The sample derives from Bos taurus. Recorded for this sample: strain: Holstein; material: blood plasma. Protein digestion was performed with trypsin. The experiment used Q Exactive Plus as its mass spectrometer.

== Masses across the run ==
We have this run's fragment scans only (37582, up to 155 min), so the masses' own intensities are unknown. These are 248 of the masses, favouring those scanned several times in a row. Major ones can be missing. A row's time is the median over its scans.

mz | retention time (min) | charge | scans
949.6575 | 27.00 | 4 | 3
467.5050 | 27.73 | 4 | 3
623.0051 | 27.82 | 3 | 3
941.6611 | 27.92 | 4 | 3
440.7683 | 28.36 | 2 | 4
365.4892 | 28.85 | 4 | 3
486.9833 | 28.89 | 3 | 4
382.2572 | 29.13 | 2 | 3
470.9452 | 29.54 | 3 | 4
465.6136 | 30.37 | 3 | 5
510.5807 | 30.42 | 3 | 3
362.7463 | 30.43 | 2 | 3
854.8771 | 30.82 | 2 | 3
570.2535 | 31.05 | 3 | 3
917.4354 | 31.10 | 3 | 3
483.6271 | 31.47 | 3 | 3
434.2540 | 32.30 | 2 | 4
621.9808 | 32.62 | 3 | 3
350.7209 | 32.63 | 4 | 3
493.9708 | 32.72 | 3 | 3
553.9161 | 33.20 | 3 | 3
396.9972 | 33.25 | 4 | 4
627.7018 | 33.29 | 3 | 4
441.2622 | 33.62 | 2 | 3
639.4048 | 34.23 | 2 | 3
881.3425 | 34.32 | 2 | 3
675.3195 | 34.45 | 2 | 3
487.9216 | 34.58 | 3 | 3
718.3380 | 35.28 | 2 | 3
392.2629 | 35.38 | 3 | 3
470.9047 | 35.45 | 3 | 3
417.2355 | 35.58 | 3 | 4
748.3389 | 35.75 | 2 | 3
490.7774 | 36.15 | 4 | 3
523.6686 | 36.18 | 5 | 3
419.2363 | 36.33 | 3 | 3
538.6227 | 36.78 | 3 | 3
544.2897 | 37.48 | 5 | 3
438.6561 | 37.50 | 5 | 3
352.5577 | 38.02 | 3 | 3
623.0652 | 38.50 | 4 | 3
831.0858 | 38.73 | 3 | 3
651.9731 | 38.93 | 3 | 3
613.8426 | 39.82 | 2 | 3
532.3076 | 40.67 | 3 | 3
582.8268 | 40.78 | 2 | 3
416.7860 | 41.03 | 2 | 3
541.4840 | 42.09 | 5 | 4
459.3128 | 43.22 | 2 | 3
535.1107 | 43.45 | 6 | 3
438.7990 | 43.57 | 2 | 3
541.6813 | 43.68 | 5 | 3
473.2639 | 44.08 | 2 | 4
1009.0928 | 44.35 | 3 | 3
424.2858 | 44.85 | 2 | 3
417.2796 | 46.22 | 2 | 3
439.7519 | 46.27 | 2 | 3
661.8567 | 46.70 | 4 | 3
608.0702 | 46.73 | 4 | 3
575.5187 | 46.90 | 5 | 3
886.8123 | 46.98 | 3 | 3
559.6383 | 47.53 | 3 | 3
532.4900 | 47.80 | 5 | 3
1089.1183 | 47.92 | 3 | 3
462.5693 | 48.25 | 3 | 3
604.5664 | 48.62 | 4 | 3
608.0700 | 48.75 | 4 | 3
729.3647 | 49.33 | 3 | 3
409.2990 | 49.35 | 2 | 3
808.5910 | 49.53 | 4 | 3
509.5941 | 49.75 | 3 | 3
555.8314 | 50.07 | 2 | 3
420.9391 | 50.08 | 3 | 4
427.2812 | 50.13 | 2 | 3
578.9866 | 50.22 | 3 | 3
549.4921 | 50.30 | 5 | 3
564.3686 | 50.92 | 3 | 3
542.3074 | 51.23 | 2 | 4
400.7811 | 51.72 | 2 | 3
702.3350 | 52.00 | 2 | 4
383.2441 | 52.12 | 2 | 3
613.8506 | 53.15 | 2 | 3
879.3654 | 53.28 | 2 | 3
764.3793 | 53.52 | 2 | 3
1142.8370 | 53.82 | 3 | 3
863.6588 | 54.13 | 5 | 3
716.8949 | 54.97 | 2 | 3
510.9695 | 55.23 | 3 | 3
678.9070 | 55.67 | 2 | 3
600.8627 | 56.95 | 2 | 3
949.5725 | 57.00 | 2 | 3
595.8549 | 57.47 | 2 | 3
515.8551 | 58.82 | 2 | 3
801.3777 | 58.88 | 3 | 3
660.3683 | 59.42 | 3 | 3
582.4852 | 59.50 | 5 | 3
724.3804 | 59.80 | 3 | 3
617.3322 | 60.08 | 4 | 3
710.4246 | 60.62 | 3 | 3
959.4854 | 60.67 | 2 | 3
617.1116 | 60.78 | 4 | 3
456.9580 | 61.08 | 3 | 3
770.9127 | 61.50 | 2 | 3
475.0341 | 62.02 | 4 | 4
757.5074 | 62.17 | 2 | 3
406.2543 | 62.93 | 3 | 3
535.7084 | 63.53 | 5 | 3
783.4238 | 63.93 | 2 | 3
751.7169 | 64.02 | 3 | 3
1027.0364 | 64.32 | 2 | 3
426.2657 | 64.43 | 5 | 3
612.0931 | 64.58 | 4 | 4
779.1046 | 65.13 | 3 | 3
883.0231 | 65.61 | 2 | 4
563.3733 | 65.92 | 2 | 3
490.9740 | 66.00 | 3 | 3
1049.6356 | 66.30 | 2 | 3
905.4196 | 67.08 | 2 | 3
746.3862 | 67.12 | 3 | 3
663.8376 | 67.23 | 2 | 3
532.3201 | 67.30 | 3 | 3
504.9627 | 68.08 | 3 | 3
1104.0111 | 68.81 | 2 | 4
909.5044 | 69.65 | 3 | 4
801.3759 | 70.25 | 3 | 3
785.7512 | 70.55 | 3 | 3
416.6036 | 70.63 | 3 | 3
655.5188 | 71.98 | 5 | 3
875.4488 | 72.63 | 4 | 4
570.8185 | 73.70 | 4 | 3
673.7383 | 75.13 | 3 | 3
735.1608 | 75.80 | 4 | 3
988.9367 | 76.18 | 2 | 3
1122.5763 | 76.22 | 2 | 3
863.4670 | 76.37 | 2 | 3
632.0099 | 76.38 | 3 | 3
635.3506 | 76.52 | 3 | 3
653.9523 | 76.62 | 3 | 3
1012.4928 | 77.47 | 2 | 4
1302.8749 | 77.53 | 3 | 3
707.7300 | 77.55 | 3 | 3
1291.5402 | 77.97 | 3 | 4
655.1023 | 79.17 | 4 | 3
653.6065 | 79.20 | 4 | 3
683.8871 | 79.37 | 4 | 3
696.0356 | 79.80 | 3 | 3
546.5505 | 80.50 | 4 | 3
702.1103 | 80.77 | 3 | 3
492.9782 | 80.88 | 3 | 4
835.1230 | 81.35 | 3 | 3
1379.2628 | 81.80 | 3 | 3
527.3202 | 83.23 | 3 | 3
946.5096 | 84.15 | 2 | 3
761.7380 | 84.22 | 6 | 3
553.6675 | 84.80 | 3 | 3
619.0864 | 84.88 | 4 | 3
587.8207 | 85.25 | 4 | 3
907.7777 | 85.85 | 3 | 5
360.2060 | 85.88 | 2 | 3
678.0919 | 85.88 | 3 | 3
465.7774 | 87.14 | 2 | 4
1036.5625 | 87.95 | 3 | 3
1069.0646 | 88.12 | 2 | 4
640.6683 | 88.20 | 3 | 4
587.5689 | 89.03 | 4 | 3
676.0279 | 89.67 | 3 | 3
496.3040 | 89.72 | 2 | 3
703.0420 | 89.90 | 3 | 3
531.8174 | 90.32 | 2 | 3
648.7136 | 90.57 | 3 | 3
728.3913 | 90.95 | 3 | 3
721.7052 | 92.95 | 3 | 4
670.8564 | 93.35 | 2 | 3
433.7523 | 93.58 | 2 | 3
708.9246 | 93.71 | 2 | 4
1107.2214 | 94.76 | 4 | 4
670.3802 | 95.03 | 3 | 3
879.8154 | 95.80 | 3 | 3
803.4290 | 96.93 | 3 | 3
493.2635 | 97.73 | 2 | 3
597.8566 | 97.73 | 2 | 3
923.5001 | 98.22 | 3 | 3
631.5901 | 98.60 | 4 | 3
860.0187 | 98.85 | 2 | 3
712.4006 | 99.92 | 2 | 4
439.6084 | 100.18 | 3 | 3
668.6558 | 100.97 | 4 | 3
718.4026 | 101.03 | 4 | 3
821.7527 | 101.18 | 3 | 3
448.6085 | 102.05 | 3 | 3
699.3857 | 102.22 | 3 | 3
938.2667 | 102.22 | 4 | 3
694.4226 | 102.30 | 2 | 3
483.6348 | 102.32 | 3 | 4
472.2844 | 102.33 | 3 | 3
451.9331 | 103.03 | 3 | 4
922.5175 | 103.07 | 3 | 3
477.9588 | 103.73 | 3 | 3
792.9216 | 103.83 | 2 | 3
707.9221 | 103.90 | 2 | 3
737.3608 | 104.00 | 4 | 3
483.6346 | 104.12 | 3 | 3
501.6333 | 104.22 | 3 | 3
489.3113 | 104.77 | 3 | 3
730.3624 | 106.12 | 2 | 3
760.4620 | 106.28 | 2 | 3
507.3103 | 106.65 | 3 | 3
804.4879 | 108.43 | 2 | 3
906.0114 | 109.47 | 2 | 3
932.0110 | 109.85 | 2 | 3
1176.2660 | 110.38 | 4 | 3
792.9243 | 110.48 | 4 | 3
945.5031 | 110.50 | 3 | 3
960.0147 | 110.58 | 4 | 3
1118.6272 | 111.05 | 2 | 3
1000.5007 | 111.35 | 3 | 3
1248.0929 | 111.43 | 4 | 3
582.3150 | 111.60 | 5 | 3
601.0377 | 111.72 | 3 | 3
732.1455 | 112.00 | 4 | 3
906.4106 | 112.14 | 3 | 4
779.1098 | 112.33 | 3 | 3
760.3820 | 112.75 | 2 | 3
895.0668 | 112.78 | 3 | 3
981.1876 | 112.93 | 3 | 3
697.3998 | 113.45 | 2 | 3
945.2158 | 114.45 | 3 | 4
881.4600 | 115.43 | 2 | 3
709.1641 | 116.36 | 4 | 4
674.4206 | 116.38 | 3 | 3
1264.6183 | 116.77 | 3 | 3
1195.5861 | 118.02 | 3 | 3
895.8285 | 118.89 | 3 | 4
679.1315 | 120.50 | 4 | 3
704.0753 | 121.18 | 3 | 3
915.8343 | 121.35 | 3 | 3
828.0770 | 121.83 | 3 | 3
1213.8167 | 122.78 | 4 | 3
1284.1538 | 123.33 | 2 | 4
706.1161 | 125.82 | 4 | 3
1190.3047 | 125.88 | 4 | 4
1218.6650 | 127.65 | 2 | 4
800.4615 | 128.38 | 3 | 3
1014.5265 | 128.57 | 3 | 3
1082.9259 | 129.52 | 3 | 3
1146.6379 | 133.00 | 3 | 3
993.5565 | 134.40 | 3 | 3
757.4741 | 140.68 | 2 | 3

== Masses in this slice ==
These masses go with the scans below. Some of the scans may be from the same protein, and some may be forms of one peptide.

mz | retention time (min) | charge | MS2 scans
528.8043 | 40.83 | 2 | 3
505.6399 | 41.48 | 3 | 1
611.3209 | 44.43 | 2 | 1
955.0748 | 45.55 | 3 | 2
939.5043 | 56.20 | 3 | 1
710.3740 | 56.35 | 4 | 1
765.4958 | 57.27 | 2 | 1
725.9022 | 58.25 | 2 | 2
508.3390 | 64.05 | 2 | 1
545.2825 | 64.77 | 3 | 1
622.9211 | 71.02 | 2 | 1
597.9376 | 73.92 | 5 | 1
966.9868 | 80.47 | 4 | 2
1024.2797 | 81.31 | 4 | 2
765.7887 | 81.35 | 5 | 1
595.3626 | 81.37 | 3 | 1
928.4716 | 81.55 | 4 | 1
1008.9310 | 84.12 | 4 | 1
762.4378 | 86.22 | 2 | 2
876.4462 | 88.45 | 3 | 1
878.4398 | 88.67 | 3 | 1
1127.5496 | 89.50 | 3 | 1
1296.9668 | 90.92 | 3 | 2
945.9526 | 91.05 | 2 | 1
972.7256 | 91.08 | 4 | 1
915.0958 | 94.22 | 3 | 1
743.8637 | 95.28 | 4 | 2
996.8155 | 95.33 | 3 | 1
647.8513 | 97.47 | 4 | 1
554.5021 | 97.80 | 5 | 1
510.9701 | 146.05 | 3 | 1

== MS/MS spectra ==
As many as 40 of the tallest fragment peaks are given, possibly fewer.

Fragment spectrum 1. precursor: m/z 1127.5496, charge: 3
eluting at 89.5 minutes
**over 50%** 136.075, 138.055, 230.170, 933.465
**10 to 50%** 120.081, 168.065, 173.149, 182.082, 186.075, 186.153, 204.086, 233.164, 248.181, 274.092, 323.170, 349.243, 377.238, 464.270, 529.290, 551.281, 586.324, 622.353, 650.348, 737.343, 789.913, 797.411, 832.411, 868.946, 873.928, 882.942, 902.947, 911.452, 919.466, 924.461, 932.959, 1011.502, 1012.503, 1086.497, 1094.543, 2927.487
Candidates, best first:
- (tmt)-NGQPESEDK(tmt)YGTTPPQLDADSSYFLY [0.90]
Peak identities: 182.082 -> y1 +Y, 529.290 -> b3 +(tmt)-NGQ, 1086.497 -> b8, 832.411 -> b11++ +K(tmt)YG, 882.942 -> b12++ +T, 933.465 -> b13++ +T, 1094.543 -> b16++ +PPQ, 873.928 -> b12-H2O++, 924.461 -> b13-H2O++, 323.170 -> PPQ internal, 551.281 -> PPQLD internal, 120.081 -> imm(F), 136.075 -> imm(Y), 230.170 -> intact tag

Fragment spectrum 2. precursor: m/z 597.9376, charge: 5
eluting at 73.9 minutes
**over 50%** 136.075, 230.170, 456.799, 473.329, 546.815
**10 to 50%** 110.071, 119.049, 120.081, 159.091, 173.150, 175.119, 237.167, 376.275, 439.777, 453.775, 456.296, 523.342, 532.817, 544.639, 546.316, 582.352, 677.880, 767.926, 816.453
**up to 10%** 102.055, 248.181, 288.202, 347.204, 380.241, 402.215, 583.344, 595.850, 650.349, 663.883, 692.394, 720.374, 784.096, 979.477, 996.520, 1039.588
Candidates, best first:
- (tmt)-GDK(tmt)FWVYPPEK(tmt)GEEYPK(tmt) [0.99]
Peak identities: 376.275 -> y1 +K(tmt), 473.329 -> y2 +P, 237.167 -> y2++, 767.926 -> y9++, 816.453 -> y10++ +P, 544.639 -> y10+++, 402.215 -> b2 +(tmt)-GD, 380.241 -> b3++ +K(tmt), 453.775 -> b4++ +F, 546.815 -> b5++ +W, 677.880 -> b7++ +VY, 784.096 -> b14+++, 456.296 -> y2-NH3, 102.055 -> imm(E), 120.081 -> imm(F), 136.075 -> imm(Y), 159.091 -> imm(W), 230.170 -> intact tag

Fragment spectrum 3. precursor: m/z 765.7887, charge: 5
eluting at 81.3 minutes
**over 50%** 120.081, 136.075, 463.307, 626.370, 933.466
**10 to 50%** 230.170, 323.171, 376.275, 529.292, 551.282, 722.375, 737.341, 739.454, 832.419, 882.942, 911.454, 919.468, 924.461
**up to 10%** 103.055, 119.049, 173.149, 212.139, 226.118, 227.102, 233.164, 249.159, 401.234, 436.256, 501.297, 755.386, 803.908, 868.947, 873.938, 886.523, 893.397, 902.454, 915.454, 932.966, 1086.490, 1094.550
Relative to scan 1, the neutral mass is about 444.28 Da heavier. Recurring here: that scan's b3, b8, b11++, b12++, b13++ and b16++. Moved by the same mass: that scan's y1 to 626.370 (y3 here).
Candidates, best first:
- (tmt)-NGQPESEDK(tmt)YGTTPPQLDADSSYFLYSK(tmt) [0.99]
Peak identities: 376.275 -> y1 +K(tmt), 463.307 -> y2 +S, 626.370 -> y3 +Y, 739.454 -> y4 +L, 886.523 -> y5 +F, 401.234 -> b2 +(tmt)-NG, 529.292 -> b3 +Q, 755.386 -> b5 +PE, 1086.490 -> b8 +SED, 722.375 -> b9++ +K(tmt), 803.908 -> b10++ +Y, 832.419 -> b11++ +G, 882.942 -> b12++ +T, 933.466 -> b13++ +T, 1094.550 -> b16++ +PPQ, 873.938 -> b12-H2O++, 924.461 -> b13-H2O++, 501.297 -> a3, 226.118 -> QP internal, 227.102 -> PE internal, 323.171 -> PPQ internal, 436.256 -> PPQL internal, 551.282 -> PPQLD internal, 915.454 -> PESEDK(tmt) internal, 120.081 -> imm(F), 136.075 -> imm(Y), 230.170 -> intact tag

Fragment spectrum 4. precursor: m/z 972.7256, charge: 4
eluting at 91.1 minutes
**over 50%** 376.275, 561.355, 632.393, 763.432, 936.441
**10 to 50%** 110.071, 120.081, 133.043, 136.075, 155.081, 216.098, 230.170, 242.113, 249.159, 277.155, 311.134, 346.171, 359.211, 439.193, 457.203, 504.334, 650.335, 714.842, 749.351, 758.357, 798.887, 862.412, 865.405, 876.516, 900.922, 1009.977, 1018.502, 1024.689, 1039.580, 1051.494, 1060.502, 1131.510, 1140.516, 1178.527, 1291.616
Candidates, best first:
- (tmt)-EFGSPDGVC(cam)LHSVDAAFTC(cam)PGSSQLYIMAGQK(tmt) [0.99]
Peak identities: 376.275 -> y1 +K(tmt), 504.334 -> y2 +Q, 561.355 -> y3 +G, 632.393 -> y4 +A, 763.432 -> y5 +M, 876.516 -> y6 +I, 1039.580 -> y7 +Y, 359.211 -> b1 +(tmt)-E, 650.335 -> b4 +FGS, 862.412 -> b6 +PD, 1018.502 -> b8 +GV, 1178.527 -> b9 +C(cam), 1291.616 -> b10 +L, 714.842 -> b11++ +H, 758.357 -> b12++ +S, 865.405 -> b14++ +VD, 900.922 -> b15++ +A, 936.441 -> b16++ +A, 1009.977 -> b17++ +F, 1060.502 -> b18++ +T, 1140.516 -> b19++ +C(cam), 749.351 -> b12-H2O++, 798.887 -> b13-H2O++, 1051.494 -> b18-H2O++, 1131.510 -> b19-H2O++, 155.081 -> PG internal, 216.098 -> SQ internal, 242.113 -> GSP internal, 249.159 -> LY-CO internal, 277.155 -> LY internal, 439.193 -> HSVD internal, 457.203 -> PGSSQ internal, 110.071 -> imm(H), 120.081 -> imm(F), 133.043 -> imm(C(cam)), 136.075 -> imm(Y), 230.170 -> intact tag

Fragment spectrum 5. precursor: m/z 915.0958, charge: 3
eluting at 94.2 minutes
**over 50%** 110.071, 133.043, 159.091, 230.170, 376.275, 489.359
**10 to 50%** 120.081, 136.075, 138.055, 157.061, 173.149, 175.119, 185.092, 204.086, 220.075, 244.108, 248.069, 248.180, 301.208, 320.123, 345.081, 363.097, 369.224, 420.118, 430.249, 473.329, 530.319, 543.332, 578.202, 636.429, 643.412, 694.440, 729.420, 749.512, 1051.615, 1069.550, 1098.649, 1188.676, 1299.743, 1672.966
Candidates, best first:
- C(cam)SDGWGFDATTLDEHGNMLFLK(tmt) [0.90]
Peak identities: 376.275 -> y1 +K(tmt), 489.359 -> y2 +L, 636.429 -> y3 +F, 749.512 -> y4 +L, 1051.615 -> y7 +GNM, 1188.676 -> y8 +H, 1069.550 -> y17++, 248.069 -> b2 +C(cam)S, 363.097 -> b3 +D, 420.118 -> b4 +G, 133.043 -> a1, 220.075 -> a2, 244.108 -> GW internal, 320.123 -> GFD internal, 110.071 -> imm(H), 120.081 -> imm(F), 159.091 -> imm(W), 230.170 -> intact tag

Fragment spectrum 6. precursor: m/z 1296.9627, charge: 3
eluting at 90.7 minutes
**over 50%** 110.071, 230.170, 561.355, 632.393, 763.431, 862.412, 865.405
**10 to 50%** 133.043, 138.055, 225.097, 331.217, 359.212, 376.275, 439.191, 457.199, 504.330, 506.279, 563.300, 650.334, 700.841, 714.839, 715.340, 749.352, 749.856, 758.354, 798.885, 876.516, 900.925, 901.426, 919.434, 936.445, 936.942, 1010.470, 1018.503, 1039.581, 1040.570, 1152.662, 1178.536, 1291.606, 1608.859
Candidates, best first:
- (tmt)-EFGSPDGVC(cam)LHSVDAAFTC(cam)PGSSQLYIMAGQK(tmt) picked at isotope +1 [0.85]
Peak identities: 376.275 -> y1 +K(tmt), 504.330 -> y2 +Q, 561.355 -> y3 +G, 632.393 -> y4 +A, 763.431 -> y5 +M, 876.516 -> y6 +I, 1039.581 -> y7 +Y, 1152.662 -> y8 +L, 1608.859 -> y13, 359.212 -> b1 +(tmt)-E, 506.279 -> b2 +F, 563.300 -> b3 +G, 650.334 -> b4 +S, 862.412 -> b6 +PD, 919.434 -> b7 +G, 1018.503 -> b8 +V, 1178.536 -> b9 +C(cam), 1291.606 -> b10 +L, 714.839 -> b11++ +H, 758.354 -> b12++ +S, 865.405 -> b14++ +VD, 900.925 -> b15++ +A, 936.445 -> b16++ +A, 901.426 -> b7-H2O, 749.352 -> b12-H2O++, 798.885 -> b13-H2O++, 331.217 -> a1, 225.097 -> HS internal, 439.191 -> HSVD internal, 110.071 -> imm(H), 133.043 -> imm(C(cam)), 230.170 -> intact tag, 715.340 -> b11++ 13C, 749.856 -> b12-H2O++ 13C, 936.942 -> b16++ 13C

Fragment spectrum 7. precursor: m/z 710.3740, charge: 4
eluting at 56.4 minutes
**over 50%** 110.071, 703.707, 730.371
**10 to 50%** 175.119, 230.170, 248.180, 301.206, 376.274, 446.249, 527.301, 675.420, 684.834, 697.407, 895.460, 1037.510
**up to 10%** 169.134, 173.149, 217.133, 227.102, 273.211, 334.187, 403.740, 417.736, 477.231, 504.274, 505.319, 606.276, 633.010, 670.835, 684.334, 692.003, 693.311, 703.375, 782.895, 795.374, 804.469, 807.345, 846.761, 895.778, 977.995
Candidates, best first:
- (tmt)-APELGHGVEGGNVAK(tmt)PDPEVTER plus a sodium ion in place of a proton (+21.982 Da), site not determined [0.40]
Peak identities: 175.119 -> y1 +R, 504.274 -> y4 +VTE, 730.371 -> y6 +PE, 846.761 -> y22+++, 301.206 -> b1 +(tmt)-A, 527.301 -> b3 +PE, 697.407 -> b5 +LG, 417.736 -> b6++ +H, 446.249 -> b7++ +G, 703.707 -> b17+++, 273.211 -> a1, 227.102 -> PE internal, 110.071 -> imm(H), 230.170 -> intact tag

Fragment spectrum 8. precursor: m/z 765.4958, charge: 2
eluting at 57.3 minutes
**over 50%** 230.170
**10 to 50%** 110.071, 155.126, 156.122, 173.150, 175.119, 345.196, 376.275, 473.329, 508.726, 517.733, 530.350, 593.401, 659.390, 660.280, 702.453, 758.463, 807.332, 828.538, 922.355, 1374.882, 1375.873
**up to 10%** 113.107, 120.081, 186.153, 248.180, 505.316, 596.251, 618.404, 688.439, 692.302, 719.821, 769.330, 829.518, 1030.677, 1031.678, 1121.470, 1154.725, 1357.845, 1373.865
Candidates, best first:
- (tmt)-DK(tmt)LPLEK(tmt) [0.95]
Peak identities: 376.275 -> y1 +K(tmt), 505.316 -> y2 +E, 618.404 -> y3 +L, 828.538 -> y5 +LP, 593.401 -> y6++ +K(tmt), 345.196 -> b1 +(tmt)-D, 702.453 -> b2 +K(tmt), 1154.725 -> b6, 230.170 -> intact tag

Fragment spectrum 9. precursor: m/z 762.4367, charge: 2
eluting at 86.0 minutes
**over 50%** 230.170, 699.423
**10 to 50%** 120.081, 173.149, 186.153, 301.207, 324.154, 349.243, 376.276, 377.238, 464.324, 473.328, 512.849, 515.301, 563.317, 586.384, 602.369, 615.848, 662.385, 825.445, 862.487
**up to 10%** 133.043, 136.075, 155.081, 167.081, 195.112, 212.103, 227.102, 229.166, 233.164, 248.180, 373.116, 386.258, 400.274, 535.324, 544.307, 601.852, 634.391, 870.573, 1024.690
Candidates, best first:
- (tmt)-FWVYPPEK(tmt) [0.99]
Peak identities: 376.276 -> y1 +K(tmt), 602.369 -> y3 +PE, 699.423 -> y4 +P, 862.487 -> y5 +Y, 377.238 -> b1 +(tmt)-F, 563.317 -> b2 +W, 662.385 -> b3 +V, 825.445 -> b4 +Y, 349.243 -> a1, 535.324 -> a2, 634.391 -> a3, 195.112 -> PP internal, 227.102 -> PE internal, 324.154 -> PPE internal, 120.081 -> imm(F), 136.075 -> imm(Y), 230.170 -> intact tag

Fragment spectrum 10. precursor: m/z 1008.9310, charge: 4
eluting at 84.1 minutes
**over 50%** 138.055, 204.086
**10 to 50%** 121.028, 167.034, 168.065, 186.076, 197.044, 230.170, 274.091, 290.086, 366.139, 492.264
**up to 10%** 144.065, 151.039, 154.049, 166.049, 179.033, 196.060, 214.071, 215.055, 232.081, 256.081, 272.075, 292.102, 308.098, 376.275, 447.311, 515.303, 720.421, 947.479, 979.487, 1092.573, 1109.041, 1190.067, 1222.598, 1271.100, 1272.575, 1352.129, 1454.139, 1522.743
Candidates, best first: unassigned

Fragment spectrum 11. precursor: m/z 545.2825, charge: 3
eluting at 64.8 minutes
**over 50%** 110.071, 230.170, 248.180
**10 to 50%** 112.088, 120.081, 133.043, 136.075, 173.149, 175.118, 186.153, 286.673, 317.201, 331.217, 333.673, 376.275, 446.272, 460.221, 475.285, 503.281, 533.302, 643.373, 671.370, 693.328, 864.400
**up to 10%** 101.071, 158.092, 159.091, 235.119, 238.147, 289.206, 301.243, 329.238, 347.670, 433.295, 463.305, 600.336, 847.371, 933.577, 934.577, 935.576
Candidates, best first:
- (tmt)-SWPAVGNC(cam)SSAIR [0.99]
Peak identities: 175.118 -> y1 +R, 446.272 -> y4 +SAI, 533.302 -> y5 +S, 693.328 -> y6 +C(cam), 864.400 -> y8 +GN, 317.201 -> b1 +(tmt)-S, 503.281 -> b2 +W, 600.336 -> b3 +P, 671.370 -> b4 +A, 158.092 -> y1-NH3, 847.371 -> y8-NH3, 289.206 -> a1, 475.285 -> a2, 643.373 -> a4, 112.088 -> imm(R-NH3), 133.043 -> imm(C(cam)), 159.091 -> imm(W), 230.170 -> intact tag

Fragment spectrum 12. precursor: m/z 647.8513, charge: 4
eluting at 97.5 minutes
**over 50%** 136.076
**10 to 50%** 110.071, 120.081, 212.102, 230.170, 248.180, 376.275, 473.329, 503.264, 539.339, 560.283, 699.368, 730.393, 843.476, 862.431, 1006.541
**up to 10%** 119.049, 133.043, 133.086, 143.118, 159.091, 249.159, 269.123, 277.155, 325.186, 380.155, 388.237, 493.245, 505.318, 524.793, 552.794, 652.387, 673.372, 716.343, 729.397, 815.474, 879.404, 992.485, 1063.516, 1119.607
Candidates, best first:
- (tmt)-SANGLGLYLVQGPNLYC(cam)YK(tmt) [0.90]
Peak identities: 376.275 -> y1 +K(tmt), 539.339 -> y2 +Y, 699.368 -> y3 +C(cam), 862.431 -> y4 +Y, 388.237 -> b2 +(tmt)-SA, 269.123 -> GPN internal, 325.186 -> PNL internal, 133.043 -> imm(C(cam)), 136.076 -> imm(Y), 230.170 -> intact tag

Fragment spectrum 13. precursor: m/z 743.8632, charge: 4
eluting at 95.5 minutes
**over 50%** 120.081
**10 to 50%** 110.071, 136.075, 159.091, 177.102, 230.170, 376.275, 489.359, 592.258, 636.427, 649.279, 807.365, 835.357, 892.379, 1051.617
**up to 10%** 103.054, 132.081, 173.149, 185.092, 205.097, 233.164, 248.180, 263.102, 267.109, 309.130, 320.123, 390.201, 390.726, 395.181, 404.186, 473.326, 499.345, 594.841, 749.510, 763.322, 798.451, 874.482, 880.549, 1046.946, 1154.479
Compared with scan 5, this peptide measures about 229.16 Da heavier. Recurring here: that scan's y1, y2, y3, y4 and y7. Shifted by that mass: that scan's b3 to 592.258, b4 to 649.279.
Candidates, best first:
- (tmt)-C(cam)SDGWGFDATTLDEHGNMLFLK(tmt) [0.99]
Peak identities: 376.275 -> y1 +K(tmt), 489.359 -> y2 +L, 636.427 -> y3 +F, 749.510 -> y4 +L, 880.549 -> y5 +M, 1051.617 -> y7 +GN, 594.841 -> y8++ +H, 390.201 -> b1 +(tmt)-C(cam), 592.258 -> b3 +SD, 649.279 -> b4 +G, 835.357 -> b5 +W, 892.379 -> b6 +G, 1154.479 -> b8 +FD, 1046.946 -> b17++, 807.365 -> a5, 177.102 -> GF-CO internal, 205.097 -> GF internal, 263.102 -> FD internal, 267.109 -> EH internal, 309.130 -> HGN internal, 320.123 -> GFD internal, 110.071 -> imm(H), 120.081 -> imm(F), 159.091 -> imm(W), 230.170 -> intact tag

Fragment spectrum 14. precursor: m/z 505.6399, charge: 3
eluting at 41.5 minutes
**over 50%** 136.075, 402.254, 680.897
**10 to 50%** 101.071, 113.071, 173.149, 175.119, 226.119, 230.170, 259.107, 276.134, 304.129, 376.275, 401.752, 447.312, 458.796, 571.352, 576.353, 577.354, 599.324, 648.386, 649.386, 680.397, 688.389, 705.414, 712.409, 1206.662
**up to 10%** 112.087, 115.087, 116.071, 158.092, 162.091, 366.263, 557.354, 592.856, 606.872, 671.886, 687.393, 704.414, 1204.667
Candidates, best first:
- (tmt)-TK(tmt)DLPQAQR [0.99]
Peak identities: 175.119 -> y1 +R, 599.324 -> y5, 712.409 -> y6 +L, 592.856 -> y8++ +K(tmt)D, 402.254 -> b3++ +(tmt)-TK(tmt)D, 458.796 -> b4++ +L, 571.352 -> b6++ +PQ, 606.872 -> b7++ +A, 158.092 -> y1-NH3, 101.071 -> imm(Q), 112.087 -> imm(R-NH3), 230.170 -> intact tag

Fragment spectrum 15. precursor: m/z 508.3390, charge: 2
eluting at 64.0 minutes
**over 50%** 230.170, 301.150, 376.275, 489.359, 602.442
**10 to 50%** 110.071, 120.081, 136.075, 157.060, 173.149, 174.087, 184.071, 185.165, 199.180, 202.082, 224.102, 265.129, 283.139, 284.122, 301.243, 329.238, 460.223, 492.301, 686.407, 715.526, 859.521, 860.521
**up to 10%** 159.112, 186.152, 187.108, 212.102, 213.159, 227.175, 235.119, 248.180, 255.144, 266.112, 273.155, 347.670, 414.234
Candidates, best first:
- NSVLLIK(tmt) [0.99]
Peak identities: 376.275 -> y1 +K(tmt), 489.359 -> y2 +I, 602.442 -> y3 +L, 715.526 -> y4 +L, 202.082 -> b2 +NS, 301.150 -> b3 +V, 414.234 -> b4 +L, 184.071 -> b2-H2O, 283.139 -> b3-H2O, 284.122 -> b3-NH3, 174.087 -> a2, 273.155 -> a3, 159.112 -> SV-CO internal, 185.165 -> VL-CO internal, 187.108 -> SV internal, 199.180 -> LL-CO internal, 213.159 -> VL internal, 227.175 -> LL internal, 230.170 -> intact tag

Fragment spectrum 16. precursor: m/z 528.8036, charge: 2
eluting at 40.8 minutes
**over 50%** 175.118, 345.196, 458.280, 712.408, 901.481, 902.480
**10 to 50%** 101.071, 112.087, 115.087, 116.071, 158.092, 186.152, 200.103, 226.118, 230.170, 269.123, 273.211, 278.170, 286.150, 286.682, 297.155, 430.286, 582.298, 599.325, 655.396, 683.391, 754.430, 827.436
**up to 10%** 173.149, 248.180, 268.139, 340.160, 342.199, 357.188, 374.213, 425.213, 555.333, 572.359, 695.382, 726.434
Relative to scan 14, this peptide measures about 458.31 Da lighter. Shared peaks include scan 14's y1, y5 and y6.
Candidates, best first:
- (tmt)-DLPQAQR [0.99]
Peak identities: 175.118 -> y1 +R, 374.213 -> y3 +AQ, 599.325 -> y5 +PQ, 712.408 -> y6 +L, 345.196 -> b1 +(tmt)-D, 458.280 -> b2 +L, 555.333 -> b3 +P, 683.391 -> b4 +Q, 754.430 -> b5 +A, 158.092 -> y1-NH3, 286.150 -> y2-NH3, 357.188 -> y3-NH3, 582.298 -> y5-NH3, 695.382 -> y6-NH3, 430.286 -> a2, 655.396 -> a4, 726.434 -> a5, 200.103 -> QA internal, 226.118 -> PQ internal, 297.155 -> PQA internal, 425.213 -> PQAQ internal, 101.071 -> imm(Q), 112.087 -> imm(R-NH3), 230.170 -> intact tag

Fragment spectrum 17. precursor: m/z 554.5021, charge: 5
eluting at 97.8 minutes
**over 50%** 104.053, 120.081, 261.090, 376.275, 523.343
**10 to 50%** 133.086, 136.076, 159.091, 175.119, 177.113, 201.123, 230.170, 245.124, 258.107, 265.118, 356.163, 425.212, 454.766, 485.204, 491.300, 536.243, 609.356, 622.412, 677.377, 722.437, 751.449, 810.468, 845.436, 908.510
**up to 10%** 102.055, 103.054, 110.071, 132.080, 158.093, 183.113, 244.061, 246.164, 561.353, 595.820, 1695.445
Candidates, best first:
- (tmt)-IEHLWPQGPSTVDAAFLWDK(tmt) [0.90]
Peak identities: 376.275 -> y1 +K(tmt), 491.300 -> y2 +D, 677.377 -> y3 +W, 609.356 -> b3 +(tmt)-IEH, 722.437 -> b4 +L, 908.510 -> b5 +W, 454.766 -> b5++, 595.820 -> b8++ +PQG, 845.436 -> b13++, 258.107 -> DAA internal, 102.055 -> imm(E), 110.071 -> imm(H), 120.081 -> imm(F), 159.091 -> imm(W), 230.170 -> intact tag

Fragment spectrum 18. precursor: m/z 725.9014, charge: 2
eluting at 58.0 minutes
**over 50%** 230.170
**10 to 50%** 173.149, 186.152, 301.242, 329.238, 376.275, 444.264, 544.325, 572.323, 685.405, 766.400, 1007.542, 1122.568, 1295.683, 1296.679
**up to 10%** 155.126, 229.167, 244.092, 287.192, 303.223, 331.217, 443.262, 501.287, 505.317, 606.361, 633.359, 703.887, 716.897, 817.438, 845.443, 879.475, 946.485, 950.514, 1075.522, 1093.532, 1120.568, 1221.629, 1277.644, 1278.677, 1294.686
Candidates, best first:
- (tmt)-VDGALC(cam)TEK(tmt) [0.99]
Peak identities: 376.275 -> y1 +K(tmt), 505.317 -> y2 +E, 606.361 -> y3 +T, 766.400 -> y4 +C(cam), 879.475 -> y5 +L, 950.514 -> y6 +A, 1007.542 -> y7 +G, 1122.568 -> y8 +D, 329.238 -> b1 +(tmt)-V, 444.264 -> b2 +D, 501.287 -> b3 +G, 572.323 -> b4 +A, 685.405 -> b5 +L, 845.443 -> b6 +C(cam), 946.485 -> b7 +T, 1075.522 -> b8 +E, 301.242 -> a1, 544.325 -> a4, 817.438 -> a6, 716.897 -> precursor-H2O++, 244.092 -> DGA internal, 230.170 -> intact tag

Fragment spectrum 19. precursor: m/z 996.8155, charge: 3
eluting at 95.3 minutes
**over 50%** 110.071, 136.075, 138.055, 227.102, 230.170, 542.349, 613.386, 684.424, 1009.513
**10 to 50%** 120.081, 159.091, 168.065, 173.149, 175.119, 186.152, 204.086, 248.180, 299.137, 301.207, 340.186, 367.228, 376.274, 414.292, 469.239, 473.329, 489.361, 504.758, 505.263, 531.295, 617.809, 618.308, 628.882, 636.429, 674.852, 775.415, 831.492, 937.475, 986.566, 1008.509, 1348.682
Candidates, best first:
- (tmt)-C(cam)SDGWGFDATTLDEHGNM(ox)LFLK(tmt) [0.30]
- (tmt)-C(cam)SDGW(ox)GFDATTLDEHGNMLFLK(tmt) [0.05]
Peak identities, taking the likeliest candidate: 376.274 -> y1 +K(tmt), 489.361 -> y2 +L, 636.429 -> y3 +F, 110.071 -> imm(H), 120.081 -> imm(F), 159.091 -> imm(W), 230.170 -> intact tag

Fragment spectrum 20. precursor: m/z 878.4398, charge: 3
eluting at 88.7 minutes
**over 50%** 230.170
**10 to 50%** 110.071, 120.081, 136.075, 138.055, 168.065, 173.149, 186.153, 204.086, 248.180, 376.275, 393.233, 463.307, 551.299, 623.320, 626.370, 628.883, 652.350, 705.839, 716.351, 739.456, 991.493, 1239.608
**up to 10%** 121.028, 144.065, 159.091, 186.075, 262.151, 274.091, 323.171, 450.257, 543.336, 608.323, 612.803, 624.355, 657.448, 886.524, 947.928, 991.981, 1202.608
Candidates, best first: not identified

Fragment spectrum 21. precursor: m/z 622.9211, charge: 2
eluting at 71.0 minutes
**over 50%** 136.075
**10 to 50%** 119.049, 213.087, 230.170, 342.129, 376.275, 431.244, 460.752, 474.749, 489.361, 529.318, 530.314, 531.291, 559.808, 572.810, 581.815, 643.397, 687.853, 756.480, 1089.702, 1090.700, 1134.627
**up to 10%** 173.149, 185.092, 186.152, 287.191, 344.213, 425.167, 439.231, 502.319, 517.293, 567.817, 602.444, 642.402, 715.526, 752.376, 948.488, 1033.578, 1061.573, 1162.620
Against scan 15, this peptide measures about 229.16 Da heavier. The peaks in common include scan 15's y1, y2, y3 and y4. Moved by the same mass: scan 15's b2 to 431.244, b3 to 530.314, b4 to 643.397.
Candidates, best first:
- (tmt)-NSVLLIK(tmt) [0.99]
Peak identities: 376.275 -> y1 +K(tmt), 489.361 -> y2 +I, 602.444 -> y3 +L, 715.526 -> y4 +L, 344.213 -> b1 +(tmt)-N, 431.244 -> b2 +S, 530.314 -> b3 +V, 643.397 -> b4 +L, 756.480 -> b5 +L, 502.319 -> a3, 230.170 -> intact tag

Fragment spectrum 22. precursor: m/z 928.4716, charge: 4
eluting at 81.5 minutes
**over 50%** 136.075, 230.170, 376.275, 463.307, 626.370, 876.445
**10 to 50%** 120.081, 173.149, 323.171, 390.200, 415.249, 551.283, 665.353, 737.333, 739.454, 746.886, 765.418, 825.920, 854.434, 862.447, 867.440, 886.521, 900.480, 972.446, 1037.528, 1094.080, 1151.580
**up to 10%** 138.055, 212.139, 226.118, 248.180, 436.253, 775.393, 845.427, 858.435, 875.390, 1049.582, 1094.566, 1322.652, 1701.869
Relative to scan 3, this peptide measures about 114.05 Da lighter. Shared peaks include that scan's y1, y2, y3, y4 and y5. Shifted by that mass, divided by the ion's charge: that scan's b3 to 415.249 (b2 here), b8 to 972.446 (b7 here), b9++ to 665.353 (b8++ here), b10++ to 746.886 (b9++ here), b11++ to 775.393 (b10++ here).
Candidates, best first:
- (tmt)-GQPESEDK(tmt)YGTTPPQLDADSSYFLYSK(tmt) [0.99]
Peak identities: 376.275 -> y1 +K(tmt), 463.307 -> y2 +S, 626.370 -> y3 +Y, 739.454 -> y4 +L, 886.521 -> y5 +F, 1049.582 -> y6 +Y, 415.249 -> b2 +(tmt)-GQ, 972.446 -> b7, 665.353 -> b8++ +K(tmt), 746.886 -> b9++ +Y, 775.393 -> b10++ +G, 825.920 -> b11++ +T, 876.445 -> b12++ +T, 1037.528 -> b15++ +PPQ, 1151.580 -> b17++ +LD, 867.440 -> b12-H2O++, 226.118 -> QP internal, 323.171 -> PPQ internal, 436.253 -> PPQL internal, 551.283 -> PPQLD internal, 120.081 -> imm(F), 136.075 -> imm(Y), 230.170 -> intact tag

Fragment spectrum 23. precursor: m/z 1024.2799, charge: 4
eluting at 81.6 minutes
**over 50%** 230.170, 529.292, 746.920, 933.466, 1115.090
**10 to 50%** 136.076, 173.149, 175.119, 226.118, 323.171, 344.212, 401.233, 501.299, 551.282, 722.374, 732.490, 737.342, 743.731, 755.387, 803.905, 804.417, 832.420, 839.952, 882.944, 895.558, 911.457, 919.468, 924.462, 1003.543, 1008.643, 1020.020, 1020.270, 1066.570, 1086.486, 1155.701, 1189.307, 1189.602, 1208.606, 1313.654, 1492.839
Relative to scan 3, this peptide measures about 269.18 Da heavier. Recurring here: scan 3's b3, b5, b8, b9++, b10++, b11++, b12++ and b13++. Moved by the same mass: that scan's y2 to 732.490 (y4 here), y3 to 895.558 (y5 here), y4 to 1008.643 (y6 here), y5 to 1155.701 (y7 here).
Candidates, best first:
- (tmt)-NGQPESEDK(tmt)YGTTPPQLDADSSYFLYSK(tmt)LR [0.99]
Peak identities: 175.119 -> y1 +R, 732.490 -> y4 +SK(tmt)L, 895.558 -> y5 +Y, 1008.643 -> y6 +L, 1155.701 -> y7 +F, 1492.839 -> y10 +SSY, 746.920 -> y10++, 839.952 -> y12++ +AD, 1066.570 -> y16++, 1115.090 -> y17++ +P, 743.731 -> y17+++, 1003.543 -> y22+++, 344.212 -> b1 +(tmt)-N, 401.233 -> b2 +G, 529.292 -> b3 +Q, 755.387 -> b5 +PE, 1086.486 -> b8 +SED, 722.374 -> b9++ +K(tmt), 803.905 -> b10++ +Y, 832.420 -> b11++ +G, 882.944 -> b12++ +T, 933.466 -> b13++ +T, 1208.606 -> b18++, 924.462 -> b13-H2O++, 501.299 -> a3, 1020.020 -> precursor-NH3++++, 226.118 -> QP internal, 323.171 -> PPQ internal, 551.282 -> PPQLD internal, 136.076 -> imm(Y), 230.170 -> intact tag, 1020.270 -> precursor-NH3++++ 13C

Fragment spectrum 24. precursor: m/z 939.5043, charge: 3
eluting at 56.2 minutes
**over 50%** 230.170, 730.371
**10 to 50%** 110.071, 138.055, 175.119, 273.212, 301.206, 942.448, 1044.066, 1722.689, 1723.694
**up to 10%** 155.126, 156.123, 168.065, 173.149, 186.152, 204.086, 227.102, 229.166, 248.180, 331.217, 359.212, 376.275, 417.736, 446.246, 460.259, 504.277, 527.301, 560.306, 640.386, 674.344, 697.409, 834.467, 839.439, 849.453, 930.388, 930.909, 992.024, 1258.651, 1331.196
Candidates, best first:
- (tmt)-APELGHGVEGGNVAK(tmt)PDPEVTER [0.99]
Peak identities: 175.119 -> y1 +R, 504.277 -> y4 +VTE, 730.371 -> y6 +PE, 942.448 -> y8 +PD, 849.453 -> y14++, 992.024 -> y17++ +GVE, 1258.651 -> y22++, 839.439 -> y22+++, 301.206 -> b1 +(tmt)-A, 527.301 -> b3 +PE, 640.386 -> b4 +L, 697.409 -> b5 +G, 834.467 -> b6 +H, 417.736 -> b6++, 446.246 -> b7++ +G, 560.306 -> b9++ +VE, 674.344 -> b12++ +GGN, 1044.066 -> b17++, 273.212 -> a1, 227.102 -> PE internal, 110.071 -> imm(H), 230.170 -> intact tag

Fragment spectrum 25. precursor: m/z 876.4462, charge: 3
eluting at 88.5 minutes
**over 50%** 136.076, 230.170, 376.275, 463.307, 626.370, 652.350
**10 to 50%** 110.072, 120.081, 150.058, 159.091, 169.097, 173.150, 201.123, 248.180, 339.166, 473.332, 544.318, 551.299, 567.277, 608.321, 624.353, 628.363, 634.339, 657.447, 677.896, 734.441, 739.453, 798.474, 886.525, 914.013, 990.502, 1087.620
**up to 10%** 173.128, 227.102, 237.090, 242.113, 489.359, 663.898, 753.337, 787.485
Candidates, best first:
- (tmt)-YGTTP(ox)PQLDADSSYFLYSK(tmt) [0.20]
- (tmt)-YGTTPP(ox)QLDADSSYFLYSK(tmt) [0.20]
Peak identities, taking the likeliest candidate: 376.275 -> y1 +K(tmt), 463.307 -> y2 +S, 626.370 -> y3 +Y, 739.453 -> y4 +L, 886.525 -> y5 +F, 551.299 -> b3 +(tmt)-YGT, 652.350 -> b4 +T, 990.502 -> b7 +P(ox)PQ, 634.339 -> b4-H2O, 624.353 -> a4, 339.166 -> P(ox)PQ internal, 567.277 -> P(ox)PQLD internal, 120.081 -> imm(F), 136.076 -> imm(Y), 230.170 -> intact tag

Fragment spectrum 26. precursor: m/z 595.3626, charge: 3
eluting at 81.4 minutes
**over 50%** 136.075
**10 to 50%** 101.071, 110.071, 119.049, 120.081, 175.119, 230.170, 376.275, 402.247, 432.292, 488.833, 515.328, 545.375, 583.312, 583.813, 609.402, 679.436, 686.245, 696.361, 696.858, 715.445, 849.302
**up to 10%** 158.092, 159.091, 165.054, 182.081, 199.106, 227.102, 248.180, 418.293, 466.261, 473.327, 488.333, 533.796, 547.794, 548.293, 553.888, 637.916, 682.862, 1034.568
Candidates, best first:
- (tmt)-K(tmt)LYLIQGTQVY [0.99]
Peak identities: 182.081 -> y1 +Y, 432.292 -> b3++ +(tmt)-K(tmt)LY, 488.833 -> b4++ +L, 545.375 -> b5++ +I, 609.402 -> b6++ +Q, 637.916 -> b7++ +G, 679.436 -> b8-H2O++, 101.071 -> imm(Q), 136.075 -> imm(Y), 230.170 -> intact tag

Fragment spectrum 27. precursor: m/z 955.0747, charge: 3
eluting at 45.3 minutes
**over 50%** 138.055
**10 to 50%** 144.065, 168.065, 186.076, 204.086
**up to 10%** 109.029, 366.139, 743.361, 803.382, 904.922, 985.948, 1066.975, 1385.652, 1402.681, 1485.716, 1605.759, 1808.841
Candidates, best first: not identified

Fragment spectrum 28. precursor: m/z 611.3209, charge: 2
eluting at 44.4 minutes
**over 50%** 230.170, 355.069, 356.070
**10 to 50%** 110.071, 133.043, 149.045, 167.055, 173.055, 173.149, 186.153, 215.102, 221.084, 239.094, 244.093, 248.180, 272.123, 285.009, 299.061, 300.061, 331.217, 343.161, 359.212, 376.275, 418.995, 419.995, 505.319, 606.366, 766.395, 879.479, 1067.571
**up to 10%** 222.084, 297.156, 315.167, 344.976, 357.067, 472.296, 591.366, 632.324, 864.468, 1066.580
Against scan 18, this peptide measures about 229.16 Da lighter. Shared peaks include scan 18's y1, y2, y3, y4 and y5. Moved by the same mass: scan 18's b2 to 215.102, b3 to 272.123, b4 to 343.161.
Candidates, best first:
- VDGALC(cam)TEK(tmt) [0.99]
Peak identities: 376.275 -> y1 +K(tmt), 505.319 -> y2 +E, 606.366 -> y3 +T, 766.395 -> y4 +C(cam), 879.479 -> y5 +L, 215.102 -> b2 +VD, 272.123 -> b3 +G, 343.161 -> b4 +A, 315.167 -> a4, 244.093 -> DGA internal, 133.043 -> imm(C(cam)), 230.170 -> intact tag

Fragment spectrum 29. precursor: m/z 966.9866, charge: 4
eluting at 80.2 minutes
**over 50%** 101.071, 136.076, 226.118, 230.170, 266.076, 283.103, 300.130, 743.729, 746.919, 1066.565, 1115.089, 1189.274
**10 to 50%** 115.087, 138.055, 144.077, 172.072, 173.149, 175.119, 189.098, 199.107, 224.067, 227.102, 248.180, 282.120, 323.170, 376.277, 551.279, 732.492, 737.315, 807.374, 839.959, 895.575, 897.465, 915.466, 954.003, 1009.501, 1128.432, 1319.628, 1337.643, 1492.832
Against scan 23, this peptide measures about 229.17 Da lighter. The peaks in common include scan 23's y1, y4, y10, y10++, y12++, y16++, y17++ and y17+++.
Candidates, best first:
- NGQPESEDK(tmt)YGTTPPQLDADSSYFLYSK(tmt)LR [0.90]
Peak identities: 175.119 -> y1 +R, 732.492 -> y4 +SK(tmt)L, 1492.832 -> y10, 746.919 -> y10++, 839.959 -> y12++ +AD, 897.465 -> y13++ +D, 954.003 -> y14++ +L, 1066.565 -> y16++ +PQ, 1115.089 -> y17++ +P, 743.729 -> y17+++, 1189.274 -> y27+++, 172.072 -> b2 +NG, 300.130 -> b3 +Q, 282.120 -> b3-H2O, 283.103 -> b3-NH3, 144.077 -> a2, 199.107 -> TP internal, 226.118 -> QP internal, 227.102 -> PE internal, 323.170 -> PPQ internal, 551.279 -> PPQLD internal, 915.466 -> PESEDK(tmt) internal, 101.071 -> imm(Q), 136.076 -> imm(Y), 230.170 -> intact tag

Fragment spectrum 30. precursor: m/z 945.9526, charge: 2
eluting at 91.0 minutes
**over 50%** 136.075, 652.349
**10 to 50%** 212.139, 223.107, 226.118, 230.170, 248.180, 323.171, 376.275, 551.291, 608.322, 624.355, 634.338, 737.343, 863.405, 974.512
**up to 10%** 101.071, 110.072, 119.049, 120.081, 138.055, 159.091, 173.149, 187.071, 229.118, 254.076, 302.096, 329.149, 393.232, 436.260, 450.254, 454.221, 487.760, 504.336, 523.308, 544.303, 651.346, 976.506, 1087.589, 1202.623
Candidates, best first:
- (tmt)-YGTTPPQLDADSSYF [0.99]
Peak identities: 329.149 -> y2 +YF, 393.232 -> b1 +(tmt)-Y, 450.254 -> b2 +G, 652.349 -> b4 +TT, 974.512 -> b7 +PPQ, 1087.589 -> b8 +L, 1202.623 -> b9 +D, 634.338 -> b4-H2O, 523.308 -> a3, 624.355 -> a4, 187.071 -> DA internal, 226.118 -> PQ internal, 229.118 -> LD internal, 302.096 -> DAD internal, 323.171 -> PPQ internal, 101.071 -> imm(Q), 120.081 -> imm(F), 136.075 -> imm(Y), 230.170 -> intact tag

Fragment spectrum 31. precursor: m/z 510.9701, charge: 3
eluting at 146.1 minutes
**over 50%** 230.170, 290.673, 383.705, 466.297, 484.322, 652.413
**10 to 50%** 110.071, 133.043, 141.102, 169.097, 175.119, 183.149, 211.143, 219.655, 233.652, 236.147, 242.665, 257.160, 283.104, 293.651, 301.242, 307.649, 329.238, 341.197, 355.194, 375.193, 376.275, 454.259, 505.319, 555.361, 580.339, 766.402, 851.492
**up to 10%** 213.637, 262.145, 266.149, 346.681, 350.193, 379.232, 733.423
Candidates, best first:
- (tmt)-VHNEGLPAPIVR [0.99]
Peak identities: 175.119 -> y1 +R, 484.322 -> y4 +PIV, 242.665 -> y4++, 555.361 -> y5 +A, 652.413 -> y6 +P, 329.238 -> b1 +(tmt)-V, 466.297 -> b2 +H, 233.652 -> b2++, 580.339 -> b3 +N, 290.673 -> b3++, 355.194 -> b4++ +E, 766.402 -> b5 +G, 383.705 -> b5++, 257.160 -> y2-NH3, 346.681 -> b4-NH3++, 375.193 -> b5-NH3++, 301.242 -> a1, 141.102 -> PA-CO internal, 169.097 -> PA internal, 183.149 -> LP-CO internal, 211.143 -> LP internal, 266.149 -> PAP internal, 379.232 -> LPAP internal, 110.071 -> imm(H), 230.170 -> intact tag

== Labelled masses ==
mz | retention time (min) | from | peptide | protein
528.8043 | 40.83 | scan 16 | (tmt)-DLPQAQR | HPX
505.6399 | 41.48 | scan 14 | (tmt)-TK(tmt)DLPQAQR | HPX
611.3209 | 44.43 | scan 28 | VDGALC(cam)TEK(tmt) | HPX
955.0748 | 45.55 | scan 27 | unlabelled | -
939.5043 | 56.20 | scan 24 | (tmt)-APELGHGVEGGNVAK(tmt)PDPEVTER | HPX
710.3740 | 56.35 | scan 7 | (tmt)-APELGHGVEGGNVAK(tmt)PDPEVTER, carrying a sodium ion in place of a proton (+21.982 Da) at an undetermined site (only a guess) | HPX, if the peptide is right
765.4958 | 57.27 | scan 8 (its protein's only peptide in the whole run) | (tmt)-DK(tmt)LPLEK(tmt) | KAT2B (rests on one peptide)
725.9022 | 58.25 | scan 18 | (tmt)-VDGALC(cam)TEK(tmt) | HPX
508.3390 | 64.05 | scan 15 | NSVLLIK(tmt) | HPX
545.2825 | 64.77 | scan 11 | (tmt)-SWPAVGNC(cam)SSAIR | HPX
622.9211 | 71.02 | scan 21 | (tmt)-NSVLLIK(tmt) | HPX
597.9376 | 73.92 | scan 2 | (tmt)-GDK(tmt)FWVYPPEK(tmt)GEEYPK(tmt) | HPX
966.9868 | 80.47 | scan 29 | NGQPESEDK(tmt)YGTTPPQLDADSSYFLYSK(tmt)LR | Ig-like domain-containing protein (A0A3Q1M3L6)
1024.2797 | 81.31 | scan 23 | (tmt)-NGQPESEDK(tmt)YGTTPPQLDADSSYFLYSK(tmt)LR | Ig-like domain-containing protein (A0A3Q1M3L6)
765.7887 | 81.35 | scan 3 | (tmt)-NGQPESEDK(tmt)YGTTPPQLDADSSYFLYSK(tmt) | Ig-like domain-containing protein (A0A3Q1M3L6)
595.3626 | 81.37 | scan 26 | (tmt)-K(tmt)LYLIQGTQVY | HPX
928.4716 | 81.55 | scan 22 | (tmt)-GQPESEDK(tmt)YGTTPPQLDADSSYFLYSK(tmt) | Ig-like domain-containing protein (A0A3Q1M3L6)
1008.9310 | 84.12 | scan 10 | unlabelled | -
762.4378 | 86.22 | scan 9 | (tmt)-FWVYPPEK(tmt) | HPX
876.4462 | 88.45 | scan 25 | (tmt)-YGTTP(ox)PQLDADSSYFLYSK(tmt) (only a guess) | Ig-like domain-containing protein (A0A3Q1M3L6), if the peptide is right
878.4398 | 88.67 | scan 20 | unlabelled | -
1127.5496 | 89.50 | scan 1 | (tmt)-NGQPESEDK(tmt)YGTTPPQLDADSSYFLY | Ig-like domain-containing protein (A0A3Q1M3L6)
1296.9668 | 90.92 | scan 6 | (tmt)-EFGSPDGVC(cam)LHSVDAAFTC(cam)PGSSQLYIMAGQK(tmt) picked at isotope +1 | HPX
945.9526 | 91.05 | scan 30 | (tmt)-YGTTPPQLDADSSYF | Ig-like domain-containing protein (A0A3Q1M3L6)
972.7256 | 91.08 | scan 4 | (tmt)-EFGSPDGVC(cam)LHSVDAAFTC(cam)PGSSQLYIMAGQK(tmt) | HPX
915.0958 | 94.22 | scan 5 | C(cam)SDGWGFDATTLDEHGNMLFLK(tmt) | HPX
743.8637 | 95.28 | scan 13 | (tmt)-C(cam)SDGWGFDATTLDEHGNMLFLK(tmt) | HPX
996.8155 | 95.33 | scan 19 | (tmt)-C(cam)SDGWGFDATTLDEHGNM(ox)LFLK(tmt) (only a guess) | HPX, if the peptide is right
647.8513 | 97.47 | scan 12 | (tmt)-SANGLGLYLVQGPNLYC(cam)YK(tmt) | HPX
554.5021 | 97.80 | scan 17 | (tmt)-IEHLWPQGPSTVDAAFLWDK(tmt) | HPX
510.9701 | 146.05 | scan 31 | (tmt)-VHNEGLPAPIVR | Ig-like domain-containing protein (A0A3Q1M3L6)

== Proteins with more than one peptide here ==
- Scans 1, 3, 22, 23, 29, 30 and 31: 6 peptides of Ig-like domain-containing protein (A0A3Q1M3L6). These scans cover residues 229-240 and 290-319 of its 425 residues. Scan 25 may belong here too.
- Scans 2, 4, 5, 6, 9, 11, 12, 13, 14, 15, 16, 17, 18, 21, 24, 26 and 28: 13 peptides of Hemopexin (HPX, Q3SZV7). These scans cover residues 29-73, 108-131, 182-194, 290-320, 341-372, 396-404, 412-430 and 438-446 of its 459 residues. Scans 7 and 19 may belong here too.